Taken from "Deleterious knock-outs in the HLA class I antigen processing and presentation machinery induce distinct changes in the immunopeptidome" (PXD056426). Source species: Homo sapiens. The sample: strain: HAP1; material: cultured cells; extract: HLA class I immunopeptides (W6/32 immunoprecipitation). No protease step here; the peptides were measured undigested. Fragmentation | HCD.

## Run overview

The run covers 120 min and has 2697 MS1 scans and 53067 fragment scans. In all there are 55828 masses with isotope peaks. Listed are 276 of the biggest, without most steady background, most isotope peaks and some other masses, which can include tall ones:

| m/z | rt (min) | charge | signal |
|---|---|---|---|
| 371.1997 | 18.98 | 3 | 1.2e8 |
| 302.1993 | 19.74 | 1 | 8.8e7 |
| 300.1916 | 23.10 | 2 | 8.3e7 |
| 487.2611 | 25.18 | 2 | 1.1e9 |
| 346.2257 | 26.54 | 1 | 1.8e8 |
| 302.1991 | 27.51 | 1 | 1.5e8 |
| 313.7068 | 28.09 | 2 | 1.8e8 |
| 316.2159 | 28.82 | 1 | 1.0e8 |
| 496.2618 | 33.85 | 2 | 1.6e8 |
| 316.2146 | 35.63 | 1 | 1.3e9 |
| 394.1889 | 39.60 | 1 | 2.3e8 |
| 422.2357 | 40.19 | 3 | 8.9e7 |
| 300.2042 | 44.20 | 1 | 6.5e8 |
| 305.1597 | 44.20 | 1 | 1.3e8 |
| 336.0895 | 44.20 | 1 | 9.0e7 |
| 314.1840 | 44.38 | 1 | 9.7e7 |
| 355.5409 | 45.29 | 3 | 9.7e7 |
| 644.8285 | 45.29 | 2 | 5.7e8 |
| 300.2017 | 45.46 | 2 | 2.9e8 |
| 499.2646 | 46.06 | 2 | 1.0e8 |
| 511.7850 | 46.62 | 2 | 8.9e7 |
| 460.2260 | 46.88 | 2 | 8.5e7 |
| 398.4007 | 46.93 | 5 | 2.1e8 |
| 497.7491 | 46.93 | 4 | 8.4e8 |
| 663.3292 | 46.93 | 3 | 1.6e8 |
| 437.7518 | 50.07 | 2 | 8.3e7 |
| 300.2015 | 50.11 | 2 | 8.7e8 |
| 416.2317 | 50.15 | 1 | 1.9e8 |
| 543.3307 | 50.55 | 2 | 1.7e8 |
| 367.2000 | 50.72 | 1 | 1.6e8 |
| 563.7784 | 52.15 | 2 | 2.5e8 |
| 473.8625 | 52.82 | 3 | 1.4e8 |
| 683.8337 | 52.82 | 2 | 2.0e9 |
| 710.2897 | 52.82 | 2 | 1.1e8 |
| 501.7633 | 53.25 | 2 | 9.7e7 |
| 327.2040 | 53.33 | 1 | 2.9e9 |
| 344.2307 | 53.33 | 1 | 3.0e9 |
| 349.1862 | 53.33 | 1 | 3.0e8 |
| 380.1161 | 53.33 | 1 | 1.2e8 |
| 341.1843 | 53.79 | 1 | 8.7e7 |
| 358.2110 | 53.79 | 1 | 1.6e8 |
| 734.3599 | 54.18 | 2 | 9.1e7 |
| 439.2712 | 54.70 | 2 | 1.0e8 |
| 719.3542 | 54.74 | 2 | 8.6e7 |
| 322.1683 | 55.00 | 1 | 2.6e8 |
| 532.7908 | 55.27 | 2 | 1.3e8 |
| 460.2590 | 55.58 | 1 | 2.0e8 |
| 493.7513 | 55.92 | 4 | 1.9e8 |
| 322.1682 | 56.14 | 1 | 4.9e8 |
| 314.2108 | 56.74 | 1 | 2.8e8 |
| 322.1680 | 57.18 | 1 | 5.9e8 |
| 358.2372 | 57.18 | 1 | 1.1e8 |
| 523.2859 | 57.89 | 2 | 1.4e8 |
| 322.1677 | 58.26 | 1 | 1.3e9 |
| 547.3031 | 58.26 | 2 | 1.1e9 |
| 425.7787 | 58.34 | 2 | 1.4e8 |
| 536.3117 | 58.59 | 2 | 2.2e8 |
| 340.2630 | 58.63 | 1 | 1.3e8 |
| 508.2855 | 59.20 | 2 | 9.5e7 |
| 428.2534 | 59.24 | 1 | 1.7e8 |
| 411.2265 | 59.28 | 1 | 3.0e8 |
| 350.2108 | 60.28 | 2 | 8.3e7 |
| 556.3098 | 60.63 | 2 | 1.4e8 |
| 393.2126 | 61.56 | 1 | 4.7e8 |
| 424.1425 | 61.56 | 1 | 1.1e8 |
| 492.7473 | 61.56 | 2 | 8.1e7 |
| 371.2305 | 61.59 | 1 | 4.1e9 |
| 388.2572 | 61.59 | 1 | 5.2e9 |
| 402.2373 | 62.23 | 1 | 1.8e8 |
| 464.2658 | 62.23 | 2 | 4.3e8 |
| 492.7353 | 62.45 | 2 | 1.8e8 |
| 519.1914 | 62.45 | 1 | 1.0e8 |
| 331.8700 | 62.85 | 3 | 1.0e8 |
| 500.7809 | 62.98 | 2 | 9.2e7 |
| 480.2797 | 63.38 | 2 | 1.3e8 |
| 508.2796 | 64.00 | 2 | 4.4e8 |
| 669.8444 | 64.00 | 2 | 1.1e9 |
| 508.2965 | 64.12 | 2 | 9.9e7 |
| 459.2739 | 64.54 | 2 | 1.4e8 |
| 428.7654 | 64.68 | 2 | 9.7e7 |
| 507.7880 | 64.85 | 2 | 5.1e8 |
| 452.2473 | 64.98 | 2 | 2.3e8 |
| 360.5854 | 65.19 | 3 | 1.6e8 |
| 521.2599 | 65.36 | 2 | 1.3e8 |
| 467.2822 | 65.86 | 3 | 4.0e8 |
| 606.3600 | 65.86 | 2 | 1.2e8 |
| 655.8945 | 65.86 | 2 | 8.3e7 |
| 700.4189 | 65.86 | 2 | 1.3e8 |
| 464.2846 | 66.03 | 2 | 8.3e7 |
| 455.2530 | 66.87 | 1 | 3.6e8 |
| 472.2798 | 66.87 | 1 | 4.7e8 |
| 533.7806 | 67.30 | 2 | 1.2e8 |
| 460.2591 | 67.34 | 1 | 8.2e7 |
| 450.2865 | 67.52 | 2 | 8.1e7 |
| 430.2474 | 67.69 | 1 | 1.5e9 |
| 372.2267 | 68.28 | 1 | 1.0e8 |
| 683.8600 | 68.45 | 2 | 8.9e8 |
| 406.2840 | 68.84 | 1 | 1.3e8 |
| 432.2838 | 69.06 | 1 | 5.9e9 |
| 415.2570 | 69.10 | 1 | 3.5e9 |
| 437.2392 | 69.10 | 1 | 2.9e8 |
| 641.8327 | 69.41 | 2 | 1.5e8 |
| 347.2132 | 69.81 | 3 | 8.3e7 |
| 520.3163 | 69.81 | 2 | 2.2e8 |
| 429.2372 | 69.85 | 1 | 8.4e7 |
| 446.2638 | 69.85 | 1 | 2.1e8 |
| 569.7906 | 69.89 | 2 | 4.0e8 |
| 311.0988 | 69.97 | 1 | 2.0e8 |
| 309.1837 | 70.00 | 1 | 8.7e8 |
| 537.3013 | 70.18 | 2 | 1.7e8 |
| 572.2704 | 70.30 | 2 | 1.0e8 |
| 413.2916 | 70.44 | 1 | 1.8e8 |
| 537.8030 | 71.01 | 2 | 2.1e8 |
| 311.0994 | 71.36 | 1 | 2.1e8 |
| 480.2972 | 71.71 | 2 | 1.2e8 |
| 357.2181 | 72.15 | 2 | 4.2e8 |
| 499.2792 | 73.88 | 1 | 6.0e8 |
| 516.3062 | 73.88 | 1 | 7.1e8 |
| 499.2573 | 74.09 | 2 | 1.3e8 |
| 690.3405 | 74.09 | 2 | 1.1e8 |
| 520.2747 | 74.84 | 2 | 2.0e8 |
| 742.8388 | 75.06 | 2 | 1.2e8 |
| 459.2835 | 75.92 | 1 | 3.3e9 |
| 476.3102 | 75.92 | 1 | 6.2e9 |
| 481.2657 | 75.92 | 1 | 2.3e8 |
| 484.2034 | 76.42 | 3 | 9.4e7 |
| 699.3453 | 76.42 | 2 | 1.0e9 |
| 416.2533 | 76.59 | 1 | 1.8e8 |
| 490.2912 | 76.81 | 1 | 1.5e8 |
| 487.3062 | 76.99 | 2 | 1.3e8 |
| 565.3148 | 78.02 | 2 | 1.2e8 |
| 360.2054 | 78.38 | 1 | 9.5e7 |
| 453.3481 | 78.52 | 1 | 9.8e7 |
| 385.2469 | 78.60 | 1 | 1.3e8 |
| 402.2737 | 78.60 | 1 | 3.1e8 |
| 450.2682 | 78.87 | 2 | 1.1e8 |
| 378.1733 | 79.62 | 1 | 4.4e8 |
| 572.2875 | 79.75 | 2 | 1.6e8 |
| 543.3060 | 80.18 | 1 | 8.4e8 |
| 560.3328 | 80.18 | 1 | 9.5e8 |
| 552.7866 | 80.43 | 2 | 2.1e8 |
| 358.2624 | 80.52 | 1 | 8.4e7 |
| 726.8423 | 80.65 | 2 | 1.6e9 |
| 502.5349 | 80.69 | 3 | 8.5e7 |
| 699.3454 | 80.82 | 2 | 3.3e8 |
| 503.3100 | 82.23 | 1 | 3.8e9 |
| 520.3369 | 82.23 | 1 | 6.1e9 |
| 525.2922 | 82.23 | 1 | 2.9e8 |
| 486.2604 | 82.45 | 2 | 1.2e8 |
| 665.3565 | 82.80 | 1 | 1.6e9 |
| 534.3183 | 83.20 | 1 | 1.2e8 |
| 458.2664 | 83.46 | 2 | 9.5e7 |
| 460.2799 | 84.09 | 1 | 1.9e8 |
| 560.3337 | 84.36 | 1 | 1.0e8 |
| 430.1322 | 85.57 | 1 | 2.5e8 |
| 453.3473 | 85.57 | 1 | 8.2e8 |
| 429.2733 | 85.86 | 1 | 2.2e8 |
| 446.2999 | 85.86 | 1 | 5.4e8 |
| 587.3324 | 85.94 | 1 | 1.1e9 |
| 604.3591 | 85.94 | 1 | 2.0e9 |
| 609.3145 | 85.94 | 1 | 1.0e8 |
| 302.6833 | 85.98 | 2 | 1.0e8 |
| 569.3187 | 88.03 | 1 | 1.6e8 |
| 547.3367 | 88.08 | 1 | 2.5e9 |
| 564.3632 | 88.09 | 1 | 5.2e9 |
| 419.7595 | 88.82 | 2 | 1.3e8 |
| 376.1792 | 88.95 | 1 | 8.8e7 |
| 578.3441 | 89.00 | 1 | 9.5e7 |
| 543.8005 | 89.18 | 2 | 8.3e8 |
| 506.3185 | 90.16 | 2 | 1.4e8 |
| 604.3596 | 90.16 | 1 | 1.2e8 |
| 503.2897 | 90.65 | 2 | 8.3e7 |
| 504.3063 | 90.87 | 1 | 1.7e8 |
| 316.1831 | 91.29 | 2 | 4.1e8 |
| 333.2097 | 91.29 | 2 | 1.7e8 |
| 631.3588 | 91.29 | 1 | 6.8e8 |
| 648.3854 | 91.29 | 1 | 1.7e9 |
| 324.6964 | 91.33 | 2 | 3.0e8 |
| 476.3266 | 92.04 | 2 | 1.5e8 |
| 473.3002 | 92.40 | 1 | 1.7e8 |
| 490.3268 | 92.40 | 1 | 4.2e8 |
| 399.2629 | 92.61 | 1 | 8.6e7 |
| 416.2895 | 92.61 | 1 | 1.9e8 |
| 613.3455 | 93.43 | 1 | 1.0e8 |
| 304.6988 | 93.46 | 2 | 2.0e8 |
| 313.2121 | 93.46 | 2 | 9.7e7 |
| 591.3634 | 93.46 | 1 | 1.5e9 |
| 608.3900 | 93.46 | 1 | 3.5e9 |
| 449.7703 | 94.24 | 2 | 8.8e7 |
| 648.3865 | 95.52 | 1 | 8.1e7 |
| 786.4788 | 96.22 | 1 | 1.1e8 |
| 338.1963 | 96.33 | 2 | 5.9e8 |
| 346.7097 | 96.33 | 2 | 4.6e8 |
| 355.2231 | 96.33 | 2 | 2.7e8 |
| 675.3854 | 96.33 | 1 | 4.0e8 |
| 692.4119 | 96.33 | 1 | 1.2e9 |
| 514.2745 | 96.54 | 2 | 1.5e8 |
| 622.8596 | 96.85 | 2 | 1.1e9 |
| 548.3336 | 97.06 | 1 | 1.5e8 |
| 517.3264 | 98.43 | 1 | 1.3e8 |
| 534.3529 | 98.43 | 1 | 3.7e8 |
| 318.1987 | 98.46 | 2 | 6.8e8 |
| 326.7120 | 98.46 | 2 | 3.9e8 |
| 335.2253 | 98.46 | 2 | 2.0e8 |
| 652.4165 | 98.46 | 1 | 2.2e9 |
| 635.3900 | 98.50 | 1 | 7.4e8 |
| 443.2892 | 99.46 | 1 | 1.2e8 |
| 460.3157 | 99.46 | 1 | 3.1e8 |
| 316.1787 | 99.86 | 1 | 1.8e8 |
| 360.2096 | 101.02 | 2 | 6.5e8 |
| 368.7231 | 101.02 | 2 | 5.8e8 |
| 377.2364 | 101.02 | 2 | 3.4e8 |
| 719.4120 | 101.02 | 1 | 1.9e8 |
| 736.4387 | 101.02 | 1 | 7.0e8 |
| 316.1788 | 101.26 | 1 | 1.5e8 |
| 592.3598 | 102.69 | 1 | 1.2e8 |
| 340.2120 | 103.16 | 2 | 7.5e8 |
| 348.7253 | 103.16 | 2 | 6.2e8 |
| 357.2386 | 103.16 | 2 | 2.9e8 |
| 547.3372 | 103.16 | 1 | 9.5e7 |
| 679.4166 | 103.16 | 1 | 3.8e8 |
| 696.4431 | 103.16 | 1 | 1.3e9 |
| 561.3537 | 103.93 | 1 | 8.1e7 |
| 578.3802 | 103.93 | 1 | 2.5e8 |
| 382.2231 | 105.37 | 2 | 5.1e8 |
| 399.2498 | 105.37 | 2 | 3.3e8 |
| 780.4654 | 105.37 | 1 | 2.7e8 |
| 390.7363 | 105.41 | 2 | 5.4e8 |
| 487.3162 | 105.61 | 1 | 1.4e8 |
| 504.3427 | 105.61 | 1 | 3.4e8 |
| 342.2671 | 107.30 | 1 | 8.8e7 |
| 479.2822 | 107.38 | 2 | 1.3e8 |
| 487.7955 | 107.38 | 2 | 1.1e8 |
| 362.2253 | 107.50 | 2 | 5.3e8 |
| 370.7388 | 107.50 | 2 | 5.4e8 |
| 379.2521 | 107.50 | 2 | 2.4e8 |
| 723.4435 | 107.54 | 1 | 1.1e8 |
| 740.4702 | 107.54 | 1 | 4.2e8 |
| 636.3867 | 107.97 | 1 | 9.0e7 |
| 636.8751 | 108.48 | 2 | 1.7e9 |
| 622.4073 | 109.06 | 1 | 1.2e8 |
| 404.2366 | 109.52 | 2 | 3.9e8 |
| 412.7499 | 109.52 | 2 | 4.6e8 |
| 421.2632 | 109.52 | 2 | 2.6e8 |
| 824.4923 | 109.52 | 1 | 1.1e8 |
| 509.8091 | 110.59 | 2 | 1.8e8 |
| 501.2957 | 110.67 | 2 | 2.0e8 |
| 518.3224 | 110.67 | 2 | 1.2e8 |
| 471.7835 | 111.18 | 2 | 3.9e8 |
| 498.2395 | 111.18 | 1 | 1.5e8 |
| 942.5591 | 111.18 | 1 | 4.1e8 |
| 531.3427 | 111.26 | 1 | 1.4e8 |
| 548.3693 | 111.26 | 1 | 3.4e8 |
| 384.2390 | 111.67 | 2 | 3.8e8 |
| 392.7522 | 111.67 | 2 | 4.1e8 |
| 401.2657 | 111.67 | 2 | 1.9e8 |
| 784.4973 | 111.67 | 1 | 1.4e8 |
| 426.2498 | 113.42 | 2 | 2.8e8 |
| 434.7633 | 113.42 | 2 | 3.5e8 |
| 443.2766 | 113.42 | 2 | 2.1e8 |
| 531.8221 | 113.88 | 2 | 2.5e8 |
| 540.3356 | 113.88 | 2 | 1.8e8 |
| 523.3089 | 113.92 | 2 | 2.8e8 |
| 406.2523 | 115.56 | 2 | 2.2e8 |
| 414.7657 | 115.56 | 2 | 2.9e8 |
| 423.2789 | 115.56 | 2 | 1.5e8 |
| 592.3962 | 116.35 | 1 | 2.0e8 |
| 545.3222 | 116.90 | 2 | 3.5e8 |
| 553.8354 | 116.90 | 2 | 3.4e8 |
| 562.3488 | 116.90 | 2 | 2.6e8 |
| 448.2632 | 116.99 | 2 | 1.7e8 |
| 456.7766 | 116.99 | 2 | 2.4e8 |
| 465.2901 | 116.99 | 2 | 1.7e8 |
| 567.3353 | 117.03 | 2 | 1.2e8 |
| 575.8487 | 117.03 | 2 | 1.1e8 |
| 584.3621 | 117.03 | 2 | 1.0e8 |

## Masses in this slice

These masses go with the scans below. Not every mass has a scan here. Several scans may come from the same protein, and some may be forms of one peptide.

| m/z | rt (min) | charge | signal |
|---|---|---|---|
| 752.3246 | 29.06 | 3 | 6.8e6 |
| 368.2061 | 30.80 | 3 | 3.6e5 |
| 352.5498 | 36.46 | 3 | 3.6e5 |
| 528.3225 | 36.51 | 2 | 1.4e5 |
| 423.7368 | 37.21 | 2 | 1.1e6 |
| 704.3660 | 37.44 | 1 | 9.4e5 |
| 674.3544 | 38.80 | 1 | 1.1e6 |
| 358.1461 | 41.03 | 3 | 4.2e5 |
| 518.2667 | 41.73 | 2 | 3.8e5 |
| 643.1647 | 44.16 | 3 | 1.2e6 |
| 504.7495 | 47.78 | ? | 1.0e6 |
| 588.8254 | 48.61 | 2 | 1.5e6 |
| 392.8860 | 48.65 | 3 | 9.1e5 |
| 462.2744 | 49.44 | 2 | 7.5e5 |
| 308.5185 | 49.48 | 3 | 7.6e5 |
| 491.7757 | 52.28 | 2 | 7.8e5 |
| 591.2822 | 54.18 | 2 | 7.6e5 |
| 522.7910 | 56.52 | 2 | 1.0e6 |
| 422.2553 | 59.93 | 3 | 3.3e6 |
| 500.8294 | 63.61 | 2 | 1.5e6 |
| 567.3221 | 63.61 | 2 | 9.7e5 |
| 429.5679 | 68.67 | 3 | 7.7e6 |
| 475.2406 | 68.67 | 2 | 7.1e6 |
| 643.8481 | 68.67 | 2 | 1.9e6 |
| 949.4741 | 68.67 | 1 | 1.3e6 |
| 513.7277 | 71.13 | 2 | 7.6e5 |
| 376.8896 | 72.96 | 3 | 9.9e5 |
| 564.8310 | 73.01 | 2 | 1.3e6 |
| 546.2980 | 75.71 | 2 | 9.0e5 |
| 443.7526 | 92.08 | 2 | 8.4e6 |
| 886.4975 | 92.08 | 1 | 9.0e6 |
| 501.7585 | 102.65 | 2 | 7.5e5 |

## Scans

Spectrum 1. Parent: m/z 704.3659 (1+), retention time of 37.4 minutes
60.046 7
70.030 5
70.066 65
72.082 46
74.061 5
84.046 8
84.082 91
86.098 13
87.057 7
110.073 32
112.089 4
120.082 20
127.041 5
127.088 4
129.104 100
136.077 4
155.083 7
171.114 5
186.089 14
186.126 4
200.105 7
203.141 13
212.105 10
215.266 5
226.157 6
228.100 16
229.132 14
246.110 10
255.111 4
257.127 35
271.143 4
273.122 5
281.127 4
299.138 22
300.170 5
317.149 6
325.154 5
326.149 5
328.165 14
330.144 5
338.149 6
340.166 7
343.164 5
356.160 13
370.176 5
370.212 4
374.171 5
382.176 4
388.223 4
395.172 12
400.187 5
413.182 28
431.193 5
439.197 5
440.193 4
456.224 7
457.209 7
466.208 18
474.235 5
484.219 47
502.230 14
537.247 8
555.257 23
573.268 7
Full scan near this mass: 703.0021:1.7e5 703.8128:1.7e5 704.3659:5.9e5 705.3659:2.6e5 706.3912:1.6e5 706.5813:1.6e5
Leading candidate: SGTAGGAAL (confidence 99%)
Ions assigned:
- a1, 60.046
- Imm-T, 74.061
- Imm-L/I, 86.098
- int(AGG), 186.089
- int(GAA), 200.105
- y2, 203.141
- b3, 246.110
- int(AGGA), 257.127
- b4-H2O, 299.138
- b4, 317.149
- b5-H2O, 356.160
- b5, 374.171
- y5, 388.223
- b6-H2O, 413.182
- b6, 431.193
- a7, 474.235
- b7-H2O, 484.219
- b7, 502.230
- b8-H2O, 555.257
- b8, 573.268

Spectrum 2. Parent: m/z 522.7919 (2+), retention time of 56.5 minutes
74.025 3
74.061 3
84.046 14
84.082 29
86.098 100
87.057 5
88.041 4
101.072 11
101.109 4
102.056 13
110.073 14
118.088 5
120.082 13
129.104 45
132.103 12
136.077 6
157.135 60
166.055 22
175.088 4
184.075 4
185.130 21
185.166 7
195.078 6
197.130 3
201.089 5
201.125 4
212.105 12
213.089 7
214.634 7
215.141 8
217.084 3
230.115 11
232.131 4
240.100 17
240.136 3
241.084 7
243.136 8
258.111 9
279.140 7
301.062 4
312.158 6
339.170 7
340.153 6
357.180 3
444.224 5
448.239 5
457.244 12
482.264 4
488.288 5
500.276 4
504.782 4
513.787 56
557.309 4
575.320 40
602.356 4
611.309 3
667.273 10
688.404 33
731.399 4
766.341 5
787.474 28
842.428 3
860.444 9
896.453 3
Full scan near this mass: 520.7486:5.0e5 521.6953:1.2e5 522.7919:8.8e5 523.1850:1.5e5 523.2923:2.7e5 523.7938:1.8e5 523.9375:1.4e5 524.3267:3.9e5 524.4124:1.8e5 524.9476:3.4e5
Leading candidate: QEVISRAEL (confidence 99%)
Ions assigned:
- Imm-E-H2O, 84.046
- Imm-L/I, 86.098
- a1, 101.072
- Imm-E, 102.056
- y1, 132.103
- int(AE), 201.089
- int(IS), 201.125
- a2, 230.115
- b2-H2O, 240.100
- b2-NH3, 241.084
- y2-H2O, 243.136
- b2, 258.111
- b3-H2O, 339.170
- b3-NH3, 340.153
- b3, 357.180
- int(SRAE), 444.224
- b8-H2O^2+, 448.239
- b8^2+, 457.244
- y4, 488.288
- parent-H2O^2+, 513.787
- y5, 575.320
- y6, 688.404
- y7, 787.474
- b8-NH3, 896.453

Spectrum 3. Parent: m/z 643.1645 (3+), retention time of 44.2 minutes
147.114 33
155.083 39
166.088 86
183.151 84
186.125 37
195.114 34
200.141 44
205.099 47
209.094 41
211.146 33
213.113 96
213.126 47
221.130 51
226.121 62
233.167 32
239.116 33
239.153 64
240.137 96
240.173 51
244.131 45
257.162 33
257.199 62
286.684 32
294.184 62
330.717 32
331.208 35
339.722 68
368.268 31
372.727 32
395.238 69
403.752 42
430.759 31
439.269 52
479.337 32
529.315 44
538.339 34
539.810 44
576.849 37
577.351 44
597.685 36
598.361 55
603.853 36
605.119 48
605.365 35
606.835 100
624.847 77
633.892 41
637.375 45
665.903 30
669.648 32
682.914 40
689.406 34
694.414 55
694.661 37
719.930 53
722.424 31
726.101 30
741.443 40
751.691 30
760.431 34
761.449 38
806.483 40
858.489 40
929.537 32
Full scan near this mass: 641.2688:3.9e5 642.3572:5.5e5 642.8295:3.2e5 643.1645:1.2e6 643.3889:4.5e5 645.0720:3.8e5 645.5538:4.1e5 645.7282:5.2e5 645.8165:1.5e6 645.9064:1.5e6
Leading candidate: unidentified

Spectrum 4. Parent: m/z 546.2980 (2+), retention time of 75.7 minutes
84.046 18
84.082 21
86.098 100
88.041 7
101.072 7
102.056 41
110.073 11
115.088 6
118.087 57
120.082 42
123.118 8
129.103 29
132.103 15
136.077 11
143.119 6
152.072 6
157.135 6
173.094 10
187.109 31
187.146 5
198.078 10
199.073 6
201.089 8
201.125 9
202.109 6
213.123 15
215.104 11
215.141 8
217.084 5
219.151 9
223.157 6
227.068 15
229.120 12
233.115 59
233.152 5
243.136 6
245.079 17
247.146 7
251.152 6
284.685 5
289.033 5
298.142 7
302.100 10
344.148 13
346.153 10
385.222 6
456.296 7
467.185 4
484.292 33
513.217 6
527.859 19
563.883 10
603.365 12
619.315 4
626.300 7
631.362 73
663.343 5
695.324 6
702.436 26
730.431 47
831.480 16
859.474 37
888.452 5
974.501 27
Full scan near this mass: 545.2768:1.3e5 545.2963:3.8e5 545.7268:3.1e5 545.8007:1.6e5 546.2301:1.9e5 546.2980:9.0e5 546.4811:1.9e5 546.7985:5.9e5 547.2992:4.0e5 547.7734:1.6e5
Leading candidate: REVVFVEDV (confidence 99%)
Ions assigned:
- Imm-E-H2O, 84.046
- Imm-D, 88.041
- Imm-E, 102.056
- y1, 118.087
- Imm-F, 120.082
- y2-H2O, 215.104
- y2, 233.115
- y3-H2O, 344.148
- b3, 385.222
- a4, 456.296
- b4, 484.292
- a5, 603.365
- b5, 631.362
- a6, 702.436
- b6, 730.431
- a7, 831.480
- b7, 859.474
- b8, 974.501

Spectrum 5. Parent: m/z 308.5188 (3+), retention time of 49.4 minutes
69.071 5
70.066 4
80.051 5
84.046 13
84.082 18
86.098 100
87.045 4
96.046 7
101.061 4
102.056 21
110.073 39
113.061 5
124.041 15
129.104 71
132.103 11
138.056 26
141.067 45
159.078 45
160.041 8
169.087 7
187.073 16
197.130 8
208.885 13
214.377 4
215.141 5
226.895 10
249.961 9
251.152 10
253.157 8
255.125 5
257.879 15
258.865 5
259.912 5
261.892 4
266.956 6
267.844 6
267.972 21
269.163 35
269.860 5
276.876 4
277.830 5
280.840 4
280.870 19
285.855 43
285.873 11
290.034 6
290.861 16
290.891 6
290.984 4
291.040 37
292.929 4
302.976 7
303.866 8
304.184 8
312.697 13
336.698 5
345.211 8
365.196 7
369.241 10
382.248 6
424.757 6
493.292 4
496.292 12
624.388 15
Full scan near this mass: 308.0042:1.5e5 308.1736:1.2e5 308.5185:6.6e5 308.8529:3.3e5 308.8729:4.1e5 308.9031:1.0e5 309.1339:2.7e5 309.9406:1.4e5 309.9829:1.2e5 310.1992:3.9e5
Leading candidate: GEIKNIHL (confidence 99%)
Ions assigned:
- Imm-E-H2O, 84.046
- Imm-K-NH3, 84.082
- Imm-L/I, 86.098
- Imm-E, 102.056
- Imm-H, 110.073
- y1, 132.103
- a2, 159.078
- b2, 187.073
- y2-H2O, 251.152
- y2, 269.163
- y5-NH3^2+, 304.184
- y5^2+, 312.697
- int(NIH), 365.196
- y6^2+, 369.241
- y3, 382.248
- y7-H2O^2+, 424.757
- int(KNIH), 493.292
- y4, 496.292
- y5, 624.388

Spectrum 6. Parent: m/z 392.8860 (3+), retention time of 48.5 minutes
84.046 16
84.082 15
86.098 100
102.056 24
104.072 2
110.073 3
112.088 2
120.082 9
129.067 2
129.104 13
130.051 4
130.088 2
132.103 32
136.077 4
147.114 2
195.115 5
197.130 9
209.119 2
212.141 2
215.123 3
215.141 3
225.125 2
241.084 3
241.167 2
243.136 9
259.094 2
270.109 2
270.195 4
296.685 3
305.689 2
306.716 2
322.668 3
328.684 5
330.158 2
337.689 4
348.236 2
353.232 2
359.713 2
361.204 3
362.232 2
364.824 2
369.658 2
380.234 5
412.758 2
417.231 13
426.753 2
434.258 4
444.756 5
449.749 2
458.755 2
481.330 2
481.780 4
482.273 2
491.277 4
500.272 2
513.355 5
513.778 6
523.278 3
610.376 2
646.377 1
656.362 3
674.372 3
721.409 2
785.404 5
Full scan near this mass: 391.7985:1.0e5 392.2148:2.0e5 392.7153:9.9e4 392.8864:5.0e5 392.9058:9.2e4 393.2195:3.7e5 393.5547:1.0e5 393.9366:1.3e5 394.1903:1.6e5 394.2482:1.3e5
Leading candidate: RLM[Oxidation]KELEEI (confidence 98%)
Ions assigned:
- Imm-E-H2O, 84.046
- Imm-K-NH3, 84.082
- Imm-L/I, 86.098
- Imm-E, 102.056
- Imm-R-NH3, 112.088
- y1, 132.103
- b3^2+, 209.119
- int(EE-H2O), 241.084
- y2-H2O, 243.136
- int(EE), 259.094
- b2, 270.195
- b5-H2O^2+, 328.684
- b5^2+, 337.689
- b3-CH4SO, 353.232
- b3, 417.231
- b7-H2O^2+, 449.749
- b7^2+, 458.755
- b4-CH4SO, 481.330
- int(KELE), 500.272
- b8^2+, 523.278
- b5-CH4SO, 610.376
- a5, 646.377
- b5-H2O, 656.362
- b5, 674.372

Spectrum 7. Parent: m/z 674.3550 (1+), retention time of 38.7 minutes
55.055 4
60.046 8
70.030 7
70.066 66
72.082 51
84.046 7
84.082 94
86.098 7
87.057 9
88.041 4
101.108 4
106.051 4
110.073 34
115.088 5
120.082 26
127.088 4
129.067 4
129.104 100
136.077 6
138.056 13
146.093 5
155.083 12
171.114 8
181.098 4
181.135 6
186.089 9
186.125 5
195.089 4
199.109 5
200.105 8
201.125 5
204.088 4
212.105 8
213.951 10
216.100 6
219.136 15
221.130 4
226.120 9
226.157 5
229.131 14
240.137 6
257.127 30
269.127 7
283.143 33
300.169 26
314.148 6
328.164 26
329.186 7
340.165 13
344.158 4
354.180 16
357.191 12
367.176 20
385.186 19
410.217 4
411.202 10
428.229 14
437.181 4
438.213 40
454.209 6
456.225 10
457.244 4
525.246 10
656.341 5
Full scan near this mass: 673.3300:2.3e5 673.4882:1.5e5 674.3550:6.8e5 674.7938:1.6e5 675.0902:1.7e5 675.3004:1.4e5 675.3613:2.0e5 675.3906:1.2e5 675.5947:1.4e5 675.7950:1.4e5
Leading candidate: AGAGAGASL (confidence 98%)
Ions assigned:
- Imm-S, 60.046
- Imm-L/I, 86.098
- b2, 129.067
- int(GAG), 186.089
- b3, 200.105
- y2-H2O, 201.125
- int(GAS), 216.100
- y2, 219.136
- a4, 229.131
- b4, 257.127
- a5, 300.169
- b5, 328.164
- y4-H2O, 329.186
- a6, 357.191
- b6-H2O, 367.176
- b6, 385.186
- a7, 428.229
- b7-H2O, 438.213
- b7, 456.225
- y6-H2O, 457.244
- b8-H2O, 525.246
- parent-H2O, 656.341

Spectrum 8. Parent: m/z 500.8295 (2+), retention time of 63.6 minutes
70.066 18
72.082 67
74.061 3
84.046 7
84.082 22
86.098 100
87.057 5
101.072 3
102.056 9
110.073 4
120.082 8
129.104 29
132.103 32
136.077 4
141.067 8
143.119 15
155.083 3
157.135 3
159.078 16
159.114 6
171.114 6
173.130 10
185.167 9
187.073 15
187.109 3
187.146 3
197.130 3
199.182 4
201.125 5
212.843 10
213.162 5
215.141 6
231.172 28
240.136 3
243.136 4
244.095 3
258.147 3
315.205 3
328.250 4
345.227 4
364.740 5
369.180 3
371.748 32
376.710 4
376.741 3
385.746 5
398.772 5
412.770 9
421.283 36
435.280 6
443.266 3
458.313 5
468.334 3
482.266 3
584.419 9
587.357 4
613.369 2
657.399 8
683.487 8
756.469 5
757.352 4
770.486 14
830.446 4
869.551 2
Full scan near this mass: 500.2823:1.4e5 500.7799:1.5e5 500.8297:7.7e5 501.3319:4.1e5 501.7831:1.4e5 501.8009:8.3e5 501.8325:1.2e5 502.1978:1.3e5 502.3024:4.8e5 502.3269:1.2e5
Leading candidate: GEKKTLIVL (confidence 75%) or TLKNSLIVI (confidence 25%)
Ions assigned, assuming the first:
- Imm-V, 72.082
- Imm-T, 74.061
- Imm-E-H2O, 84.046
- Imm-K-NH3, 84.082
- Imm-L/I, 86.098
- Imm-E, 102.056
- y1, 132.103
- a2, 159.078
- b2, 187.073
- int(TL-CO), 187.146
- int(TL-H2O), 197.130
- y2-H2O, 213.162
- int(TL), 215.141
- y2, 231.172
- int(EK-H2O), 240.136
- int(EK), 258.147
- b7-H2O^2+, 376.741
- b7^2+, 385.746
- b8^2+, 435.280
- b4, 443.266
- b6, 657.399
- b7, 770.486
- b8, 869.551

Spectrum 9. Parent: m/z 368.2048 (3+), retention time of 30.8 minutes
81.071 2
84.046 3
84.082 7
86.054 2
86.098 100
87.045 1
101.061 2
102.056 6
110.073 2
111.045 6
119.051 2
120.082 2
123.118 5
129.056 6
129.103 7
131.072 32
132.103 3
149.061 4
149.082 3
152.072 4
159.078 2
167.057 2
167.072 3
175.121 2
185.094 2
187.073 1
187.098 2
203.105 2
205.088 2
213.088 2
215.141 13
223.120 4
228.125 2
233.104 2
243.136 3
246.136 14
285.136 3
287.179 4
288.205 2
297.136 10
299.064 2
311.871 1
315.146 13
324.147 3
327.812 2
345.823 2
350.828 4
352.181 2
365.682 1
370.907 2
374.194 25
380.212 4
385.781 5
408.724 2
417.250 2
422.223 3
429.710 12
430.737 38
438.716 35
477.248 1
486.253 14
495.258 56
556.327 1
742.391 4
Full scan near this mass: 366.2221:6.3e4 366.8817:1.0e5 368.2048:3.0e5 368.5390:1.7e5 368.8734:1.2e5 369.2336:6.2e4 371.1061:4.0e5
Leading candidate: IETGERERL (confidence 99%)
Ions assigned:
- Imm-E-H2O, 84.046
- Imm-L/I, 86.098
- Imm-E, 102.056
- y1, 132.103
- int(TG), 159.078
- int(GE), 187.073
- a2, 215.141
- b2, 243.136
- y4^2+, 287.179
- y2, 288.205
- y6^2+, 380.212
- y3, 417.250
- y7-NH3^2+, 422.223
- y7^2+, 430.737
- b8-H2O^2+, 477.248
- b8^2+, 486.253
- y8^2+, 495.258
- y4-NH3, 556.327
- y6-NH3, 742.391

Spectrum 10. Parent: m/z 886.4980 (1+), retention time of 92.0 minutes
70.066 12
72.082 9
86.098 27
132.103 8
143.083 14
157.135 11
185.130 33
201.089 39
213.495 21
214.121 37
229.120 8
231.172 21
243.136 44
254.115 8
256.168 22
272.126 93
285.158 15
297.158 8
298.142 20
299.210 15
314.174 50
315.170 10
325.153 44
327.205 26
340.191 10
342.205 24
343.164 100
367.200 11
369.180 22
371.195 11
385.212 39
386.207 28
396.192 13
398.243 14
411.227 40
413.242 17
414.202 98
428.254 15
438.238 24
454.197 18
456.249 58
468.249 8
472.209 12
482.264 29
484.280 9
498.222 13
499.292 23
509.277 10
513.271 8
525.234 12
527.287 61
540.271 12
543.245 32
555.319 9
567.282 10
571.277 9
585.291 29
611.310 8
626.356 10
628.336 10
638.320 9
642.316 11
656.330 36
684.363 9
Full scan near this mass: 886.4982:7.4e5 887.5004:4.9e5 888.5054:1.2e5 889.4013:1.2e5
Leading candidate: AEAAALEVL (confidence 99%)
Ions assigned:
- Imm-V, 72.082
- Imm-L/I, 86.098
- y1, 132.103
- b2, 201.089
- int(AAA), 214.121
- y2, 231.172
- int(AAL), 256.168
- b3, 272.126
- int(ALE), 314.174
- a4, 315.170
- b4-H2O, 325.153
- int(AAAL), 327.205
- y3-H2O, 342.205
- b4, 343.164
- int(AALE), 385.212
- a5, 386.207
- b5-H2O, 396.192
- int(ALEV), 413.242
- b5, 414.202
- a6, 499.292
- b6-H2O, 509.277
- b6, 527.287
- a7, 628.336
- b7-H2O, 638.320
- b7, 656.330

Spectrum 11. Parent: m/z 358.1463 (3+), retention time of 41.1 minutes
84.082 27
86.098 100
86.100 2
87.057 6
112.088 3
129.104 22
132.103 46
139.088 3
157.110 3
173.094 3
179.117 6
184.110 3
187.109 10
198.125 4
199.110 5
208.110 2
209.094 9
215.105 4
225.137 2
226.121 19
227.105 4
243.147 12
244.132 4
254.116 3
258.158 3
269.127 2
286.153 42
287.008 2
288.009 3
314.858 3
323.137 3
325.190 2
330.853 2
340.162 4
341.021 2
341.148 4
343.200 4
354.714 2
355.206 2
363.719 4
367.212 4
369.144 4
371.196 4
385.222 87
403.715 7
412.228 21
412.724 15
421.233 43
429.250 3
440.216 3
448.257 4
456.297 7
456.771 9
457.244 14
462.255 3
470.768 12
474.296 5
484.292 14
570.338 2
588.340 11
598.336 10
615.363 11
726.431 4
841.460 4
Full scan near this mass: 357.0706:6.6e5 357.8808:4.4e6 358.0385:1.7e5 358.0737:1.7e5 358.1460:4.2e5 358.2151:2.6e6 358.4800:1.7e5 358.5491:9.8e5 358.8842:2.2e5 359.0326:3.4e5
Leading candidate: no reliable match

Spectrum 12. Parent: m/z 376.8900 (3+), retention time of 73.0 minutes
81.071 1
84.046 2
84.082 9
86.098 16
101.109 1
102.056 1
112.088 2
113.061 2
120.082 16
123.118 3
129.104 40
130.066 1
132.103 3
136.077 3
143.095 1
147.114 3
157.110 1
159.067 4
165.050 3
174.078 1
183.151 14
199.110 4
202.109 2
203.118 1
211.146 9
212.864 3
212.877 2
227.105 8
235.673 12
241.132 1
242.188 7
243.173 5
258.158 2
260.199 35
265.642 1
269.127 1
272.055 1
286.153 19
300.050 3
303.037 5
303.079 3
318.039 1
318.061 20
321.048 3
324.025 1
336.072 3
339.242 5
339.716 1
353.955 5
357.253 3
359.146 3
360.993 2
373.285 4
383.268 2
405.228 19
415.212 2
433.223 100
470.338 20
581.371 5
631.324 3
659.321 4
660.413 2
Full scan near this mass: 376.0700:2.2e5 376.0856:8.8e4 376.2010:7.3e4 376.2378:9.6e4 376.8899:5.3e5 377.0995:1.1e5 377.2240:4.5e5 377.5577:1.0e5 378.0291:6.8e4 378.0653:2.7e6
Leading candidate: KEQSWIPKI (confidence 85%) or REFEPLLKP (confidence 10%)
Ions assigned, assuming the first:
- Imm-E-H2O, 84.046
- Imm-K-NH3, 84.082
- Imm-L/I, 86.098
- a1, 101.109
- Imm-E, 102.056
- y1, 132.103
- y4^2+, 235.673
- y2-H2O, 242.188
- y2-NH3, 243.173
- y2, 260.199
- y3-H2O, 339.242
- y3, 357.253
- y4, 470.338
- a5, 631.324
- b5, 659.321

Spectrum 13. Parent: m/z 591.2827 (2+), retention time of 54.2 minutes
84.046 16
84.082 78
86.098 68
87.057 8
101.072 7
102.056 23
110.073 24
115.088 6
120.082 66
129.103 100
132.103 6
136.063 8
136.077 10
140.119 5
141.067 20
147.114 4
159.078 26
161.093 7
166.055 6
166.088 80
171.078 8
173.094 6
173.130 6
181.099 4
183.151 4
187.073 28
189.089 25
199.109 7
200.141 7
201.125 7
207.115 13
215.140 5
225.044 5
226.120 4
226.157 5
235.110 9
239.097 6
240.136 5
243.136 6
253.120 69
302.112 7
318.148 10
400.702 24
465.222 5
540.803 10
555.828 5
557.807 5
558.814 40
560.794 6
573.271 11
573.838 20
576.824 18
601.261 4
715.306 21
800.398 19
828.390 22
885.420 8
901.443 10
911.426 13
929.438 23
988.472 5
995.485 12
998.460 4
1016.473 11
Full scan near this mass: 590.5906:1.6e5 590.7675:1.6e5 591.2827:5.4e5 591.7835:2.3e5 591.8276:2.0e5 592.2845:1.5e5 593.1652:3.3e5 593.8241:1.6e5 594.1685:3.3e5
Leading candidate: GEEERNITSF (confidence 99%)
Ions assigned:
- Imm-E-H2O, 84.046
- Imm-L/I, 86.098
- Imm-N, 87.057
- Imm-E, 102.056
- Imm-F, 120.082
- a2, 159.078
- int(TS-CO), 161.093
- y1, 166.088
- int(TS-H2O), 171.078
- b2, 187.073
- int(TS), 189.089
- int(IT), 215.140
- y2-H2O, 235.110
- y2, 253.120
- b8^2+, 465.222
- a5, 573.271
- b5, 601.261
- b6, 715.306
- a7, 800.398
- b7, 828.390
- a8, 901.443
- b8-H2O, 911.426
- b8, 929.438
- a9, 988.472
- y8, 995.485
- b9-H2O, 998.460
- b9, 1016.473

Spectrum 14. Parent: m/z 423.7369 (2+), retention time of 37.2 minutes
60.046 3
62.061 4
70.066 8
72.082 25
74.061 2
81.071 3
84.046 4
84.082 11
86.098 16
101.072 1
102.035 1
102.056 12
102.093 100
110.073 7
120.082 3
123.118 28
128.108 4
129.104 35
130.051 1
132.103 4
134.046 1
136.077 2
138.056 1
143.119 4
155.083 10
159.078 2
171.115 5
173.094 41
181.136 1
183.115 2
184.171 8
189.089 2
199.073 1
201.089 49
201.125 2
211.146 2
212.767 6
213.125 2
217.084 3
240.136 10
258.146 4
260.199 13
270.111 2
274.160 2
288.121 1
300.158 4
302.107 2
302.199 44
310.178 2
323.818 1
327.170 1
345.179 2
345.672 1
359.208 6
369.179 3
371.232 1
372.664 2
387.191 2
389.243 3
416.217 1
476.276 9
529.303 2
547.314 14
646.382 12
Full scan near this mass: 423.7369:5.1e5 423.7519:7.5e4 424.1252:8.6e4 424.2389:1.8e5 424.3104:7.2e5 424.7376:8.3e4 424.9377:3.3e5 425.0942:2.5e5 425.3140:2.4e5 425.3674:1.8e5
Leading candidate: AEVASEKL (confidence 95%)
Ions assigned:
- Imm-S, 60.046
- Imm-V, 72.082
- Imm-E-H2O, 84.046
- Imm-K-NH3, 84.082
- Imm-L/I, 86.098
- Imm-E, 102.056
- y1, 132.103
- a2, 173.094
- b2, 201.089
- int(VAS-H2O), 240.136
- int(VAS), 258.146
- y2, 260.199
- int(ASE-H2O), 270.111
- y5^2+, 274.160
- int(ASE), 288.121
- b3, 300.158
- int(SEK-H2O), 327.170
- int(SEK), 345.179
- y3-H2O, 371.232
- int(EVAS), 387.191
- y3, 389.243
- int(ASEK), 416.217
- y4, 476.276
- y5-H2O, 529.303
- y5, 547.314
- y6, 646.382

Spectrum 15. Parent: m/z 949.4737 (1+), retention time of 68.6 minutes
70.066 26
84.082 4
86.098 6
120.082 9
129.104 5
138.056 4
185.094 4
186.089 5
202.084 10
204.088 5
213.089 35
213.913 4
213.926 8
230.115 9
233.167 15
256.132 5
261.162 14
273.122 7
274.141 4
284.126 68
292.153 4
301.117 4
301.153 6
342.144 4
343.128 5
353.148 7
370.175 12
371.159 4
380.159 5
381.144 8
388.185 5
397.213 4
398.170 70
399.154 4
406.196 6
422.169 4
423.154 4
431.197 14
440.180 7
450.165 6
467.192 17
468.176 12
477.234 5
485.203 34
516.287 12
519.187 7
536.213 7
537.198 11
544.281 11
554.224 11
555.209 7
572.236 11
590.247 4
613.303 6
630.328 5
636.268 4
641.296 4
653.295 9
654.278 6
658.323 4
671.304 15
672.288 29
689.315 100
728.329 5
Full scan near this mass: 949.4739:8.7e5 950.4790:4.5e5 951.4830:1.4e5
Leading candidate: FLPDANSSV (confidence 99%)
Ions assigned:
- Imm-P, 70.066
- Imm-L/I, 86.098
- Imm-F, 120.082
- a2, 233.167
- b2, 261.162
- int(ANS), 273.122
- y3-H2O, 274.141
- int(PDA), 284.126
- y3, 292.153
- int(DAN), 301.117
- y4-H2O, 388.185
- int(LPDA), 397.213
- int(PDAN), 398.170
- y4, 406.196
- y5, 477.234
- int(PDANS), 485.203
- a5, 516.287
- b5, 544.281
- int(PDANSS), 572.236
- a6, 630.328
- b6-NH3, 641.296
- b6, 658.323
- y7-H2O, 671.304
- y7-NH3, 672.288
- y7, 689.315
- b7-NH3, 728.329

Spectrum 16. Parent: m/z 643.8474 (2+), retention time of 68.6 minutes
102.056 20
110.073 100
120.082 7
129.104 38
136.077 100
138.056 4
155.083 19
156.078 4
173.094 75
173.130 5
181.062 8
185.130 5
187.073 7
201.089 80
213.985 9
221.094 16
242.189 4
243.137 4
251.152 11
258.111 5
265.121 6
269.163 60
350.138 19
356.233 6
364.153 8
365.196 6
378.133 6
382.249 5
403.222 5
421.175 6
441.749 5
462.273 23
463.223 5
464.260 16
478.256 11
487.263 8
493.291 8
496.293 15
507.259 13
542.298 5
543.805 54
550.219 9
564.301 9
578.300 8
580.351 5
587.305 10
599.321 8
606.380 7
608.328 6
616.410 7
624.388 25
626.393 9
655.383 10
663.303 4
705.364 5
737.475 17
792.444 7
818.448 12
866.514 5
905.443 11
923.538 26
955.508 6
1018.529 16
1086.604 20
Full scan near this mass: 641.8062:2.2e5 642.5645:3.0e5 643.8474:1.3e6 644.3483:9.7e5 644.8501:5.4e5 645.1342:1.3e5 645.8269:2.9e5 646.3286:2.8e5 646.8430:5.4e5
Compared with scan 5, the neutral mass is about 363.15 Da heavier. Shared peaks include that scan's y2, y3, y4 and y5. Shifted by that mass: scan 5's b2 to 550.219 (b5 here).
Leading candidate: AEYGEIKNIHL (confidence 99%)
Ions assigned:
- Imm-E, 102.056
- Imm-H, 110.073
- Imm-Y, 136.077
- a2, 173.094
- int(GE), 187.073
- b2, 201.089
- int(YG), 221.094
- int(IK), 242.189
- int(EI), 243.137
- y2-H2O, 251.152
- y2, 269.163
- int(EYG), 350.138
- int(IKN), 356.233
- b3, 364.153
- int(NIH), 365.196
- y3, 382.249
- b4, 421.175
- y8^2+, 462.273
- int(YGEI), 463.223
- int(KNIH), 493.291
- y4, 496.293
- y9^2+, 543.805
- b5, 550.219
- b10^2+, 578.300
- y10-H2O^2+, 599.321
- y10^2+, 608.328
- y5, 624.388
- b6, 663.303
- y6, 737.475
- y7, 866.514
- b8, 905.443
- y8, 923.538
- b9, 1018.529
- y9, 1086.604

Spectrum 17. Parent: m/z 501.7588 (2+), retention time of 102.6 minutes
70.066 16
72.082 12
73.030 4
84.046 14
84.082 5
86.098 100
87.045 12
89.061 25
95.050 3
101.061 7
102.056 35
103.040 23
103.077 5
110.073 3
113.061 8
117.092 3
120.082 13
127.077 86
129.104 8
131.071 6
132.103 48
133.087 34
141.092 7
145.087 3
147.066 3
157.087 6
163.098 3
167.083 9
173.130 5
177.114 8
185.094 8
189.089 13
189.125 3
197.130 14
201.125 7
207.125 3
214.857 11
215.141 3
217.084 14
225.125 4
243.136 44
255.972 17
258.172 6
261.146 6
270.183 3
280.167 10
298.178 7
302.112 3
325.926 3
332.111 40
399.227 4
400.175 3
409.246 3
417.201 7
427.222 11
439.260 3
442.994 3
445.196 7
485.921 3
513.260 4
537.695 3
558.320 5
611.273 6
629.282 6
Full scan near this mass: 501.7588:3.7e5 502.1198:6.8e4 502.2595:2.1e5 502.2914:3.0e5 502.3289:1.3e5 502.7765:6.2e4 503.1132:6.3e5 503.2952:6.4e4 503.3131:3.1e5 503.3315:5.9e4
Leading candidate: SEDLPSLEL (confidence 99%)
Ions assigned:
- Imm-P, 70.066
- Imm-E-H2O, 84.046
- Imm-L/I, 86.098
- Imm-E, 102.056
- y1, 132.103
- a2, 189.089
- b2, 217.084
- y2-H2O, 243.136
- y2, 261.146
- int(LPS-H2O), 280.167
- int(LPS), 298.178
- b3, 332.111
- a4, 417.201
- int(PSLE), 427.222
- b4, 445.196
- y5, 558.320
- b6-H2O, 611.273
- b6, 629.282

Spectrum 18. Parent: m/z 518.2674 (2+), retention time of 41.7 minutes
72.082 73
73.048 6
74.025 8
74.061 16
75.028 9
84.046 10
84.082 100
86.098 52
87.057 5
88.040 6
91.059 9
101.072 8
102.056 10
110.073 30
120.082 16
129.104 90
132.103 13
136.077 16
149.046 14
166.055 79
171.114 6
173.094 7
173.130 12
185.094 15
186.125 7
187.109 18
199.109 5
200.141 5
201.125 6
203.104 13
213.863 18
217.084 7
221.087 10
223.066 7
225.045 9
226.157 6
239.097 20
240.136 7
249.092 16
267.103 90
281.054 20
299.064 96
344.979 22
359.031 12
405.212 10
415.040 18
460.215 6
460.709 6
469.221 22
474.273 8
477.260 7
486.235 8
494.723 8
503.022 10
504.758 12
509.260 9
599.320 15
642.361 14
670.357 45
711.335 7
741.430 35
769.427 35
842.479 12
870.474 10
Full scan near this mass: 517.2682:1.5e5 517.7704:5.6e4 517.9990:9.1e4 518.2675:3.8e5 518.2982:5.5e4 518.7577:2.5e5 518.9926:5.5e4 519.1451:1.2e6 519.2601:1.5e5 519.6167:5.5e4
Leading candidate: REEAIAVTM[Oxidation] (confidence 90%)
Ions assigned:
- Imm-V, 72.082
- Imm-T, 74.061
- Imm-E-H2O, 84.046
- Imm-L/I, 86.098
- Imm-E, 102.056
- y1, 166.055
- y2-CH4SO, 203.104
- y2-H2O, 249.092
- y2, 267.103
- b4, 486.235
- parent-H2O^2+, 509.260
- b5, 599.320
- a6, 642.361
- b6, 670.357
- a7, 741.430
- b7, 769.427
- a8, 842.479
- b8, 870.474

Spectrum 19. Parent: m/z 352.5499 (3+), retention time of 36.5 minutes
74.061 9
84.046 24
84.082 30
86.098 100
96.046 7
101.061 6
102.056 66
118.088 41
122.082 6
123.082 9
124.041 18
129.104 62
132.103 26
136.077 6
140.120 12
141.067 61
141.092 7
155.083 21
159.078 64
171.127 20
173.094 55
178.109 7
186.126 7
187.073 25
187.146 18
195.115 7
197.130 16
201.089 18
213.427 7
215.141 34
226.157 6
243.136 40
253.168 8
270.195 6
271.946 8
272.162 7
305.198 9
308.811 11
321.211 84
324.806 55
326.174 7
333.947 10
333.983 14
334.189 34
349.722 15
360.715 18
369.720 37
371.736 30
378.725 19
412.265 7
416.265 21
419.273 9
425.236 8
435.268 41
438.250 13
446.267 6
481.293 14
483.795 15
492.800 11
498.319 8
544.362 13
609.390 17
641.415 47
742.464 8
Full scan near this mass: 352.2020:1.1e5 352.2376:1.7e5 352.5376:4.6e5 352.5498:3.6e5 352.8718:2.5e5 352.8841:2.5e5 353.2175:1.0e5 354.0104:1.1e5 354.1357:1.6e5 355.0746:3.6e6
Leading candidate: AEITPKGRAL (confidence 99%)
Ions assigned:
- Imm-T, 74.061
- Imm-E-H2O, 84.046
- Imm-K-NH3, 84.082
- Imm-L/I, 86.098
- Imm-E, 102.056
- y1, 132.103
- a2, 173.094
- b2, 201.089
- y6^2+, 321.211
- y7^2+, 371.736
- y4, 416.265
- y8-H2O^2+, 419.273
- y9-H2O^2+, 483.795
- y9^2+, 492.800
- y5, 544.362
- y6, 641.415
- y7, 742.464

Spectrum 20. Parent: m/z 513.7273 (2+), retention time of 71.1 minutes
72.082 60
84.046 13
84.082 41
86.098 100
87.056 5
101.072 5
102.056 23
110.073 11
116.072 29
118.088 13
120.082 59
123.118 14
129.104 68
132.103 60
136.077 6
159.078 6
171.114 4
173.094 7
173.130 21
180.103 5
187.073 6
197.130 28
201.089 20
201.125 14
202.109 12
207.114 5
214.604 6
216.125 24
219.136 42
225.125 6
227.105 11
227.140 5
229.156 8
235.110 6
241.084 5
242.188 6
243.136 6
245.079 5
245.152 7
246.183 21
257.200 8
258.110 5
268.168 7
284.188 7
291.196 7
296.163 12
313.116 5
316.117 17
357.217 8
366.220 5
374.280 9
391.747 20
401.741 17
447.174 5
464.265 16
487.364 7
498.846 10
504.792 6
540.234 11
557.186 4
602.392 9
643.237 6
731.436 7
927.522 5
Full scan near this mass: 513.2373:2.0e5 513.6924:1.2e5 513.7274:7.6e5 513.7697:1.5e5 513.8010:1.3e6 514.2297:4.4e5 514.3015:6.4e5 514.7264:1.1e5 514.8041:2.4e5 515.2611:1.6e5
Leading candidate: QEDNSSFSL (confidence 90%)
Ions assigned:
- Imm-E-H2O, 84.046
- Imm-L/I, 86.098
- Imm-N, 87.056
- a1, 101.072
- Imm-E, 102.056
- Imm-F, 120.082
- y1, 132.103
- y2-H2O, 201.125
- y2, 219.136
- b2-NH3, 241.084
- b2, 258.110
- b5-NH3, 557.186
- b6-H2O, 643.237

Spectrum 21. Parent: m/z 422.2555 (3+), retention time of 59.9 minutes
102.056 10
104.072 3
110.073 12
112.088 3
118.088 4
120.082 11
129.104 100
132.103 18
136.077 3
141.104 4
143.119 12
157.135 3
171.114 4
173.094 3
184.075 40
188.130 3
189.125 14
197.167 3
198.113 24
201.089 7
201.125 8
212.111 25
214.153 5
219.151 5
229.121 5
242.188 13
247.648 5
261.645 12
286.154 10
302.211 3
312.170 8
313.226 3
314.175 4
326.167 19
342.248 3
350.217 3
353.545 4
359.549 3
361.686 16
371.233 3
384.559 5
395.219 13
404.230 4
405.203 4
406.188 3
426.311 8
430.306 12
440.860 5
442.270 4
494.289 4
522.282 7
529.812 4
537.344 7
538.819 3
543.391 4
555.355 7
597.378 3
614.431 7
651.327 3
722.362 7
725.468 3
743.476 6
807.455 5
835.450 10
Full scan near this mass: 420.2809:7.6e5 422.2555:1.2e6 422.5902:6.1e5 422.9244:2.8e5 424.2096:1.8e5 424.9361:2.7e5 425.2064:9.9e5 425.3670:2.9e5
Leading candidate: REHVEAIKIGL (confidence 99%)
Ions assigned:
- Imm-E, 102.056
- Imm-H, 110.073
- Imm-R-NH3, 112.088
- y1, 132.103
- y2-H2O, 171.114
- y2, 189.125
- b3^2+, 212.111
- b4^2+, 261.645
- b2, 286.154
- y3, 302.211
- int(AIK), 313.226
- int(EAI), 314.175
- b5^2+, 326.167
- b6^2+, 361.686
- a3, 395.219
- b3-H2O, 405.203
- b3-NH3, 406.188
- int(AIKI), 426.311
- y4, 430.306
- int(EAIK), 442.270
- a4, 494.289
- b4, 522.282
- b9-H2O^2+, 529.812
- b9^2+, 538.819
- y5, 543.391
- y6, 614.431
- b5, 651.327
- b6, 722.362
- y7-H2O, 725.468
- y7, 743.476
- a7, 807.455
- b7, 835.450

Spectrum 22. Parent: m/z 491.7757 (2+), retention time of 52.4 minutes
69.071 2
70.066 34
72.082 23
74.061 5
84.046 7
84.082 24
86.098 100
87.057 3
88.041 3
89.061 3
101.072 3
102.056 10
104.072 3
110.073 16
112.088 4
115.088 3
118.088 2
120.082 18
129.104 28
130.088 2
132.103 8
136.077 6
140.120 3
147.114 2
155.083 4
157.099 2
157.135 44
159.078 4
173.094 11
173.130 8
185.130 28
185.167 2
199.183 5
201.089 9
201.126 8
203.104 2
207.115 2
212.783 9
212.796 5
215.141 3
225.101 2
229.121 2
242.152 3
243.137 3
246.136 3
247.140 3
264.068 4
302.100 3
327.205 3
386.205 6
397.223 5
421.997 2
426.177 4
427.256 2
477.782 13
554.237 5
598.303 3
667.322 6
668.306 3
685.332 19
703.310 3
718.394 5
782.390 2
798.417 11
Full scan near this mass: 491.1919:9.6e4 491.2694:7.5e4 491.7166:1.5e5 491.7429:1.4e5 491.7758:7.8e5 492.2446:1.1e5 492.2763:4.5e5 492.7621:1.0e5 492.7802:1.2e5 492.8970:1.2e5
Leading candidate: ALISNSHQL (confidence 99%)
Ions assigned:
- Imm-Q-NH3, 84.046
- Imm-L/I, 86.098
- Imm-N, 87.057
- Imm-Q, 101.072
- Imm-H, 110.073
- y1, 132.103
- a2, 157.135
- int(IS-CO), 173.130
- b2, 185.130
- int(IS), 201.126
- int(SH), 225.101
- y2-H2O, 242.152
- y2-NH3, 243.137
- y3, 397.223
- int(SNSH), 426.177
- y5, 598.303
- y6-H2O, 667.322
- y6-NH3, 668.306
- y6, 685.332
- y7, 798.417

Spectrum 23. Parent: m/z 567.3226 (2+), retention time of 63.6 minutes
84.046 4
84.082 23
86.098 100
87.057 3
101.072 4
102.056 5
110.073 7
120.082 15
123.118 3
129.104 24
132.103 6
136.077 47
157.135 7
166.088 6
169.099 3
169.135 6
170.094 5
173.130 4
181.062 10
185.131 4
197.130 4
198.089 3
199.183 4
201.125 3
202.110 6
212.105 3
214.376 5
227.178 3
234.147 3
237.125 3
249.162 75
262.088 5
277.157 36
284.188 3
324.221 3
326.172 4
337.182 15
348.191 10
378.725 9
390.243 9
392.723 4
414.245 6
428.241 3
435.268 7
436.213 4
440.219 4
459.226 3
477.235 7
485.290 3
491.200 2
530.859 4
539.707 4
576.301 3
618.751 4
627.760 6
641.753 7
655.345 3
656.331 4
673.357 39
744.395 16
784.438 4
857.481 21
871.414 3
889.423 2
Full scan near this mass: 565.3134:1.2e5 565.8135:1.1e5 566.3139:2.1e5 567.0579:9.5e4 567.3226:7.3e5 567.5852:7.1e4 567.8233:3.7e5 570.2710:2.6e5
Leading candidate: YLIADQGQLL (confidence 85%)
Ions assigned:
- Imm-Q-NH3, 84.046
- Imm-L/I, 86.098
- Imm-Q, 101.072
- y1, 132.103
- Imm-Y, 136.077
- int(IA-CO), 157.135
- int(IA), 185.131
- y2-H2O, 227.178
- a2, 249.162
- b2, 277.157
- b3, 390.243
- y6-H2O, 655.345
- y6-NH3, 656.331
- y6, 673.357
- y7, 744.395
- y8, 857.481

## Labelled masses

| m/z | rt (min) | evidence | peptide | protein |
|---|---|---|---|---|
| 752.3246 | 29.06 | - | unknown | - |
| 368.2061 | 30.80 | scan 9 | IETGERERL | ENY2 |
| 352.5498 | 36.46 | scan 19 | AEITPKGRAL | ENY2 |
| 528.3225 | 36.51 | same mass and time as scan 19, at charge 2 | AEITPKGRAL | ENY2 |
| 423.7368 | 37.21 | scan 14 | AEVASEKL | AKAP12 |
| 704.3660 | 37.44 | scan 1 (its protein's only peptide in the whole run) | SGTAGGAAL | PPP1R14B (rests on one peptide) |
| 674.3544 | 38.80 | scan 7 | AGAGAGASL | MAF |
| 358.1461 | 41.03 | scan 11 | unknown | - |
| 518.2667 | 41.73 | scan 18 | REEAIAVTM[Oxidation] | UBR5 |
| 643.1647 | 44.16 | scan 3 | unknown | - |
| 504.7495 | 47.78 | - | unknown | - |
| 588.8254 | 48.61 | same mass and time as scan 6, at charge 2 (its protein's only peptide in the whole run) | RLM[Oxidation]KELEEI | UBE2L3 (or a close relative) (rests on one peptide) |
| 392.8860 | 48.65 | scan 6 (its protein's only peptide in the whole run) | RLM[Oxidation]KELEEI | UBE2L3 (or a close relative) (rests on one peptide) |
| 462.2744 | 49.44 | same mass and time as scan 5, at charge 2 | GEIKNIHL | RBM8A |
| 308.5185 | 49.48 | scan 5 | GEIKNIHL | RBM8A |
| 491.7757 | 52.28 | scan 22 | ALISNSHQL | MAF |
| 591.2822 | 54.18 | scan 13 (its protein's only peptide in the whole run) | GEEERNITSF | LGALS8 (rests on one peptide) |
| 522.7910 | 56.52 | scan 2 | QEVISRAEL | SIN3A |
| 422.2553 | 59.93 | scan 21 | REHVEAIKIGL | ZWINT |
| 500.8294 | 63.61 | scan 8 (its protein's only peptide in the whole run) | GEKKTLIVL (uncertain) | MOSPD2, if the peptide is right (rests on one peptide) |
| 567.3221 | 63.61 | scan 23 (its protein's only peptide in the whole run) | YLIADQGQLL | SGSM3 (rests on one peptide) |
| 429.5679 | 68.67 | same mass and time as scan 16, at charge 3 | AEYGEIKNIHL | RBM8A |
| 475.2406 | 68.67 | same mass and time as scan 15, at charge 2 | FLPDANSSV | SIN3A |
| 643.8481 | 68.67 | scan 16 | AEYGEIKNIHL | RBM8A |
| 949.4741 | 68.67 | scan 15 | FLPDANSSV | SIN3A |
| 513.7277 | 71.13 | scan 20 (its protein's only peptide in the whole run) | QEDNSSFSL | INTS3 (rests on one peptide) |
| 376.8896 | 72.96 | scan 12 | KEQSWIPKI | - |
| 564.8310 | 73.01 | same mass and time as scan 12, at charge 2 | KEQSWIPKI | - |
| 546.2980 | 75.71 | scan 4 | REVVFVEDV | UBR5 |
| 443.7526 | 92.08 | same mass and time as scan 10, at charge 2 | AEAAALEVL | ZWINT |
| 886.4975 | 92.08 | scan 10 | AEAAALEVL | ZWINT |
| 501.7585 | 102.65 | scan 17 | SEDLPSLEL | IFT140 |

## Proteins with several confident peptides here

- Scans 2 and 15: 2 peptides of Paired amphipathic helix protein Sin3a (SIN3A, Q96ST3). These scans cover residues 379-387 and 492-500 of its 1273 residues.
- Scans 4 and 18: 2 peptides of E3 ubiquitin-protein ligase UBR5 (UBR5, O95071). These scans cover residues 654-662 and 1418-1426 of its 2799 residues.
- Scans 5 and 16: 2 peptides of RNA-binding protein 8A (RBM8A, Q9Y5S9). These scans cover residues 94-104 of its 174 residues.
- Scans 7 and 22: 2 peptides of Transcription factor Maf (MAF, O75444). These scans cover residues 116-124 and 142-150 of its 373 residues.
- Scans 9 and 19: 2 peptides of Transcription and mRNA export factor ENY2 (ENY2, Q9NPA8). These scans cover residues 21-29 and 69-78 of its 101 residues.
- Scans 10 and 21: 2 peptides of Outer kinetochore KNL1 complex subunit ZWINT (ZWINT, O95229). These scans cover residues 8-16 and 104-114 of its 277 residues.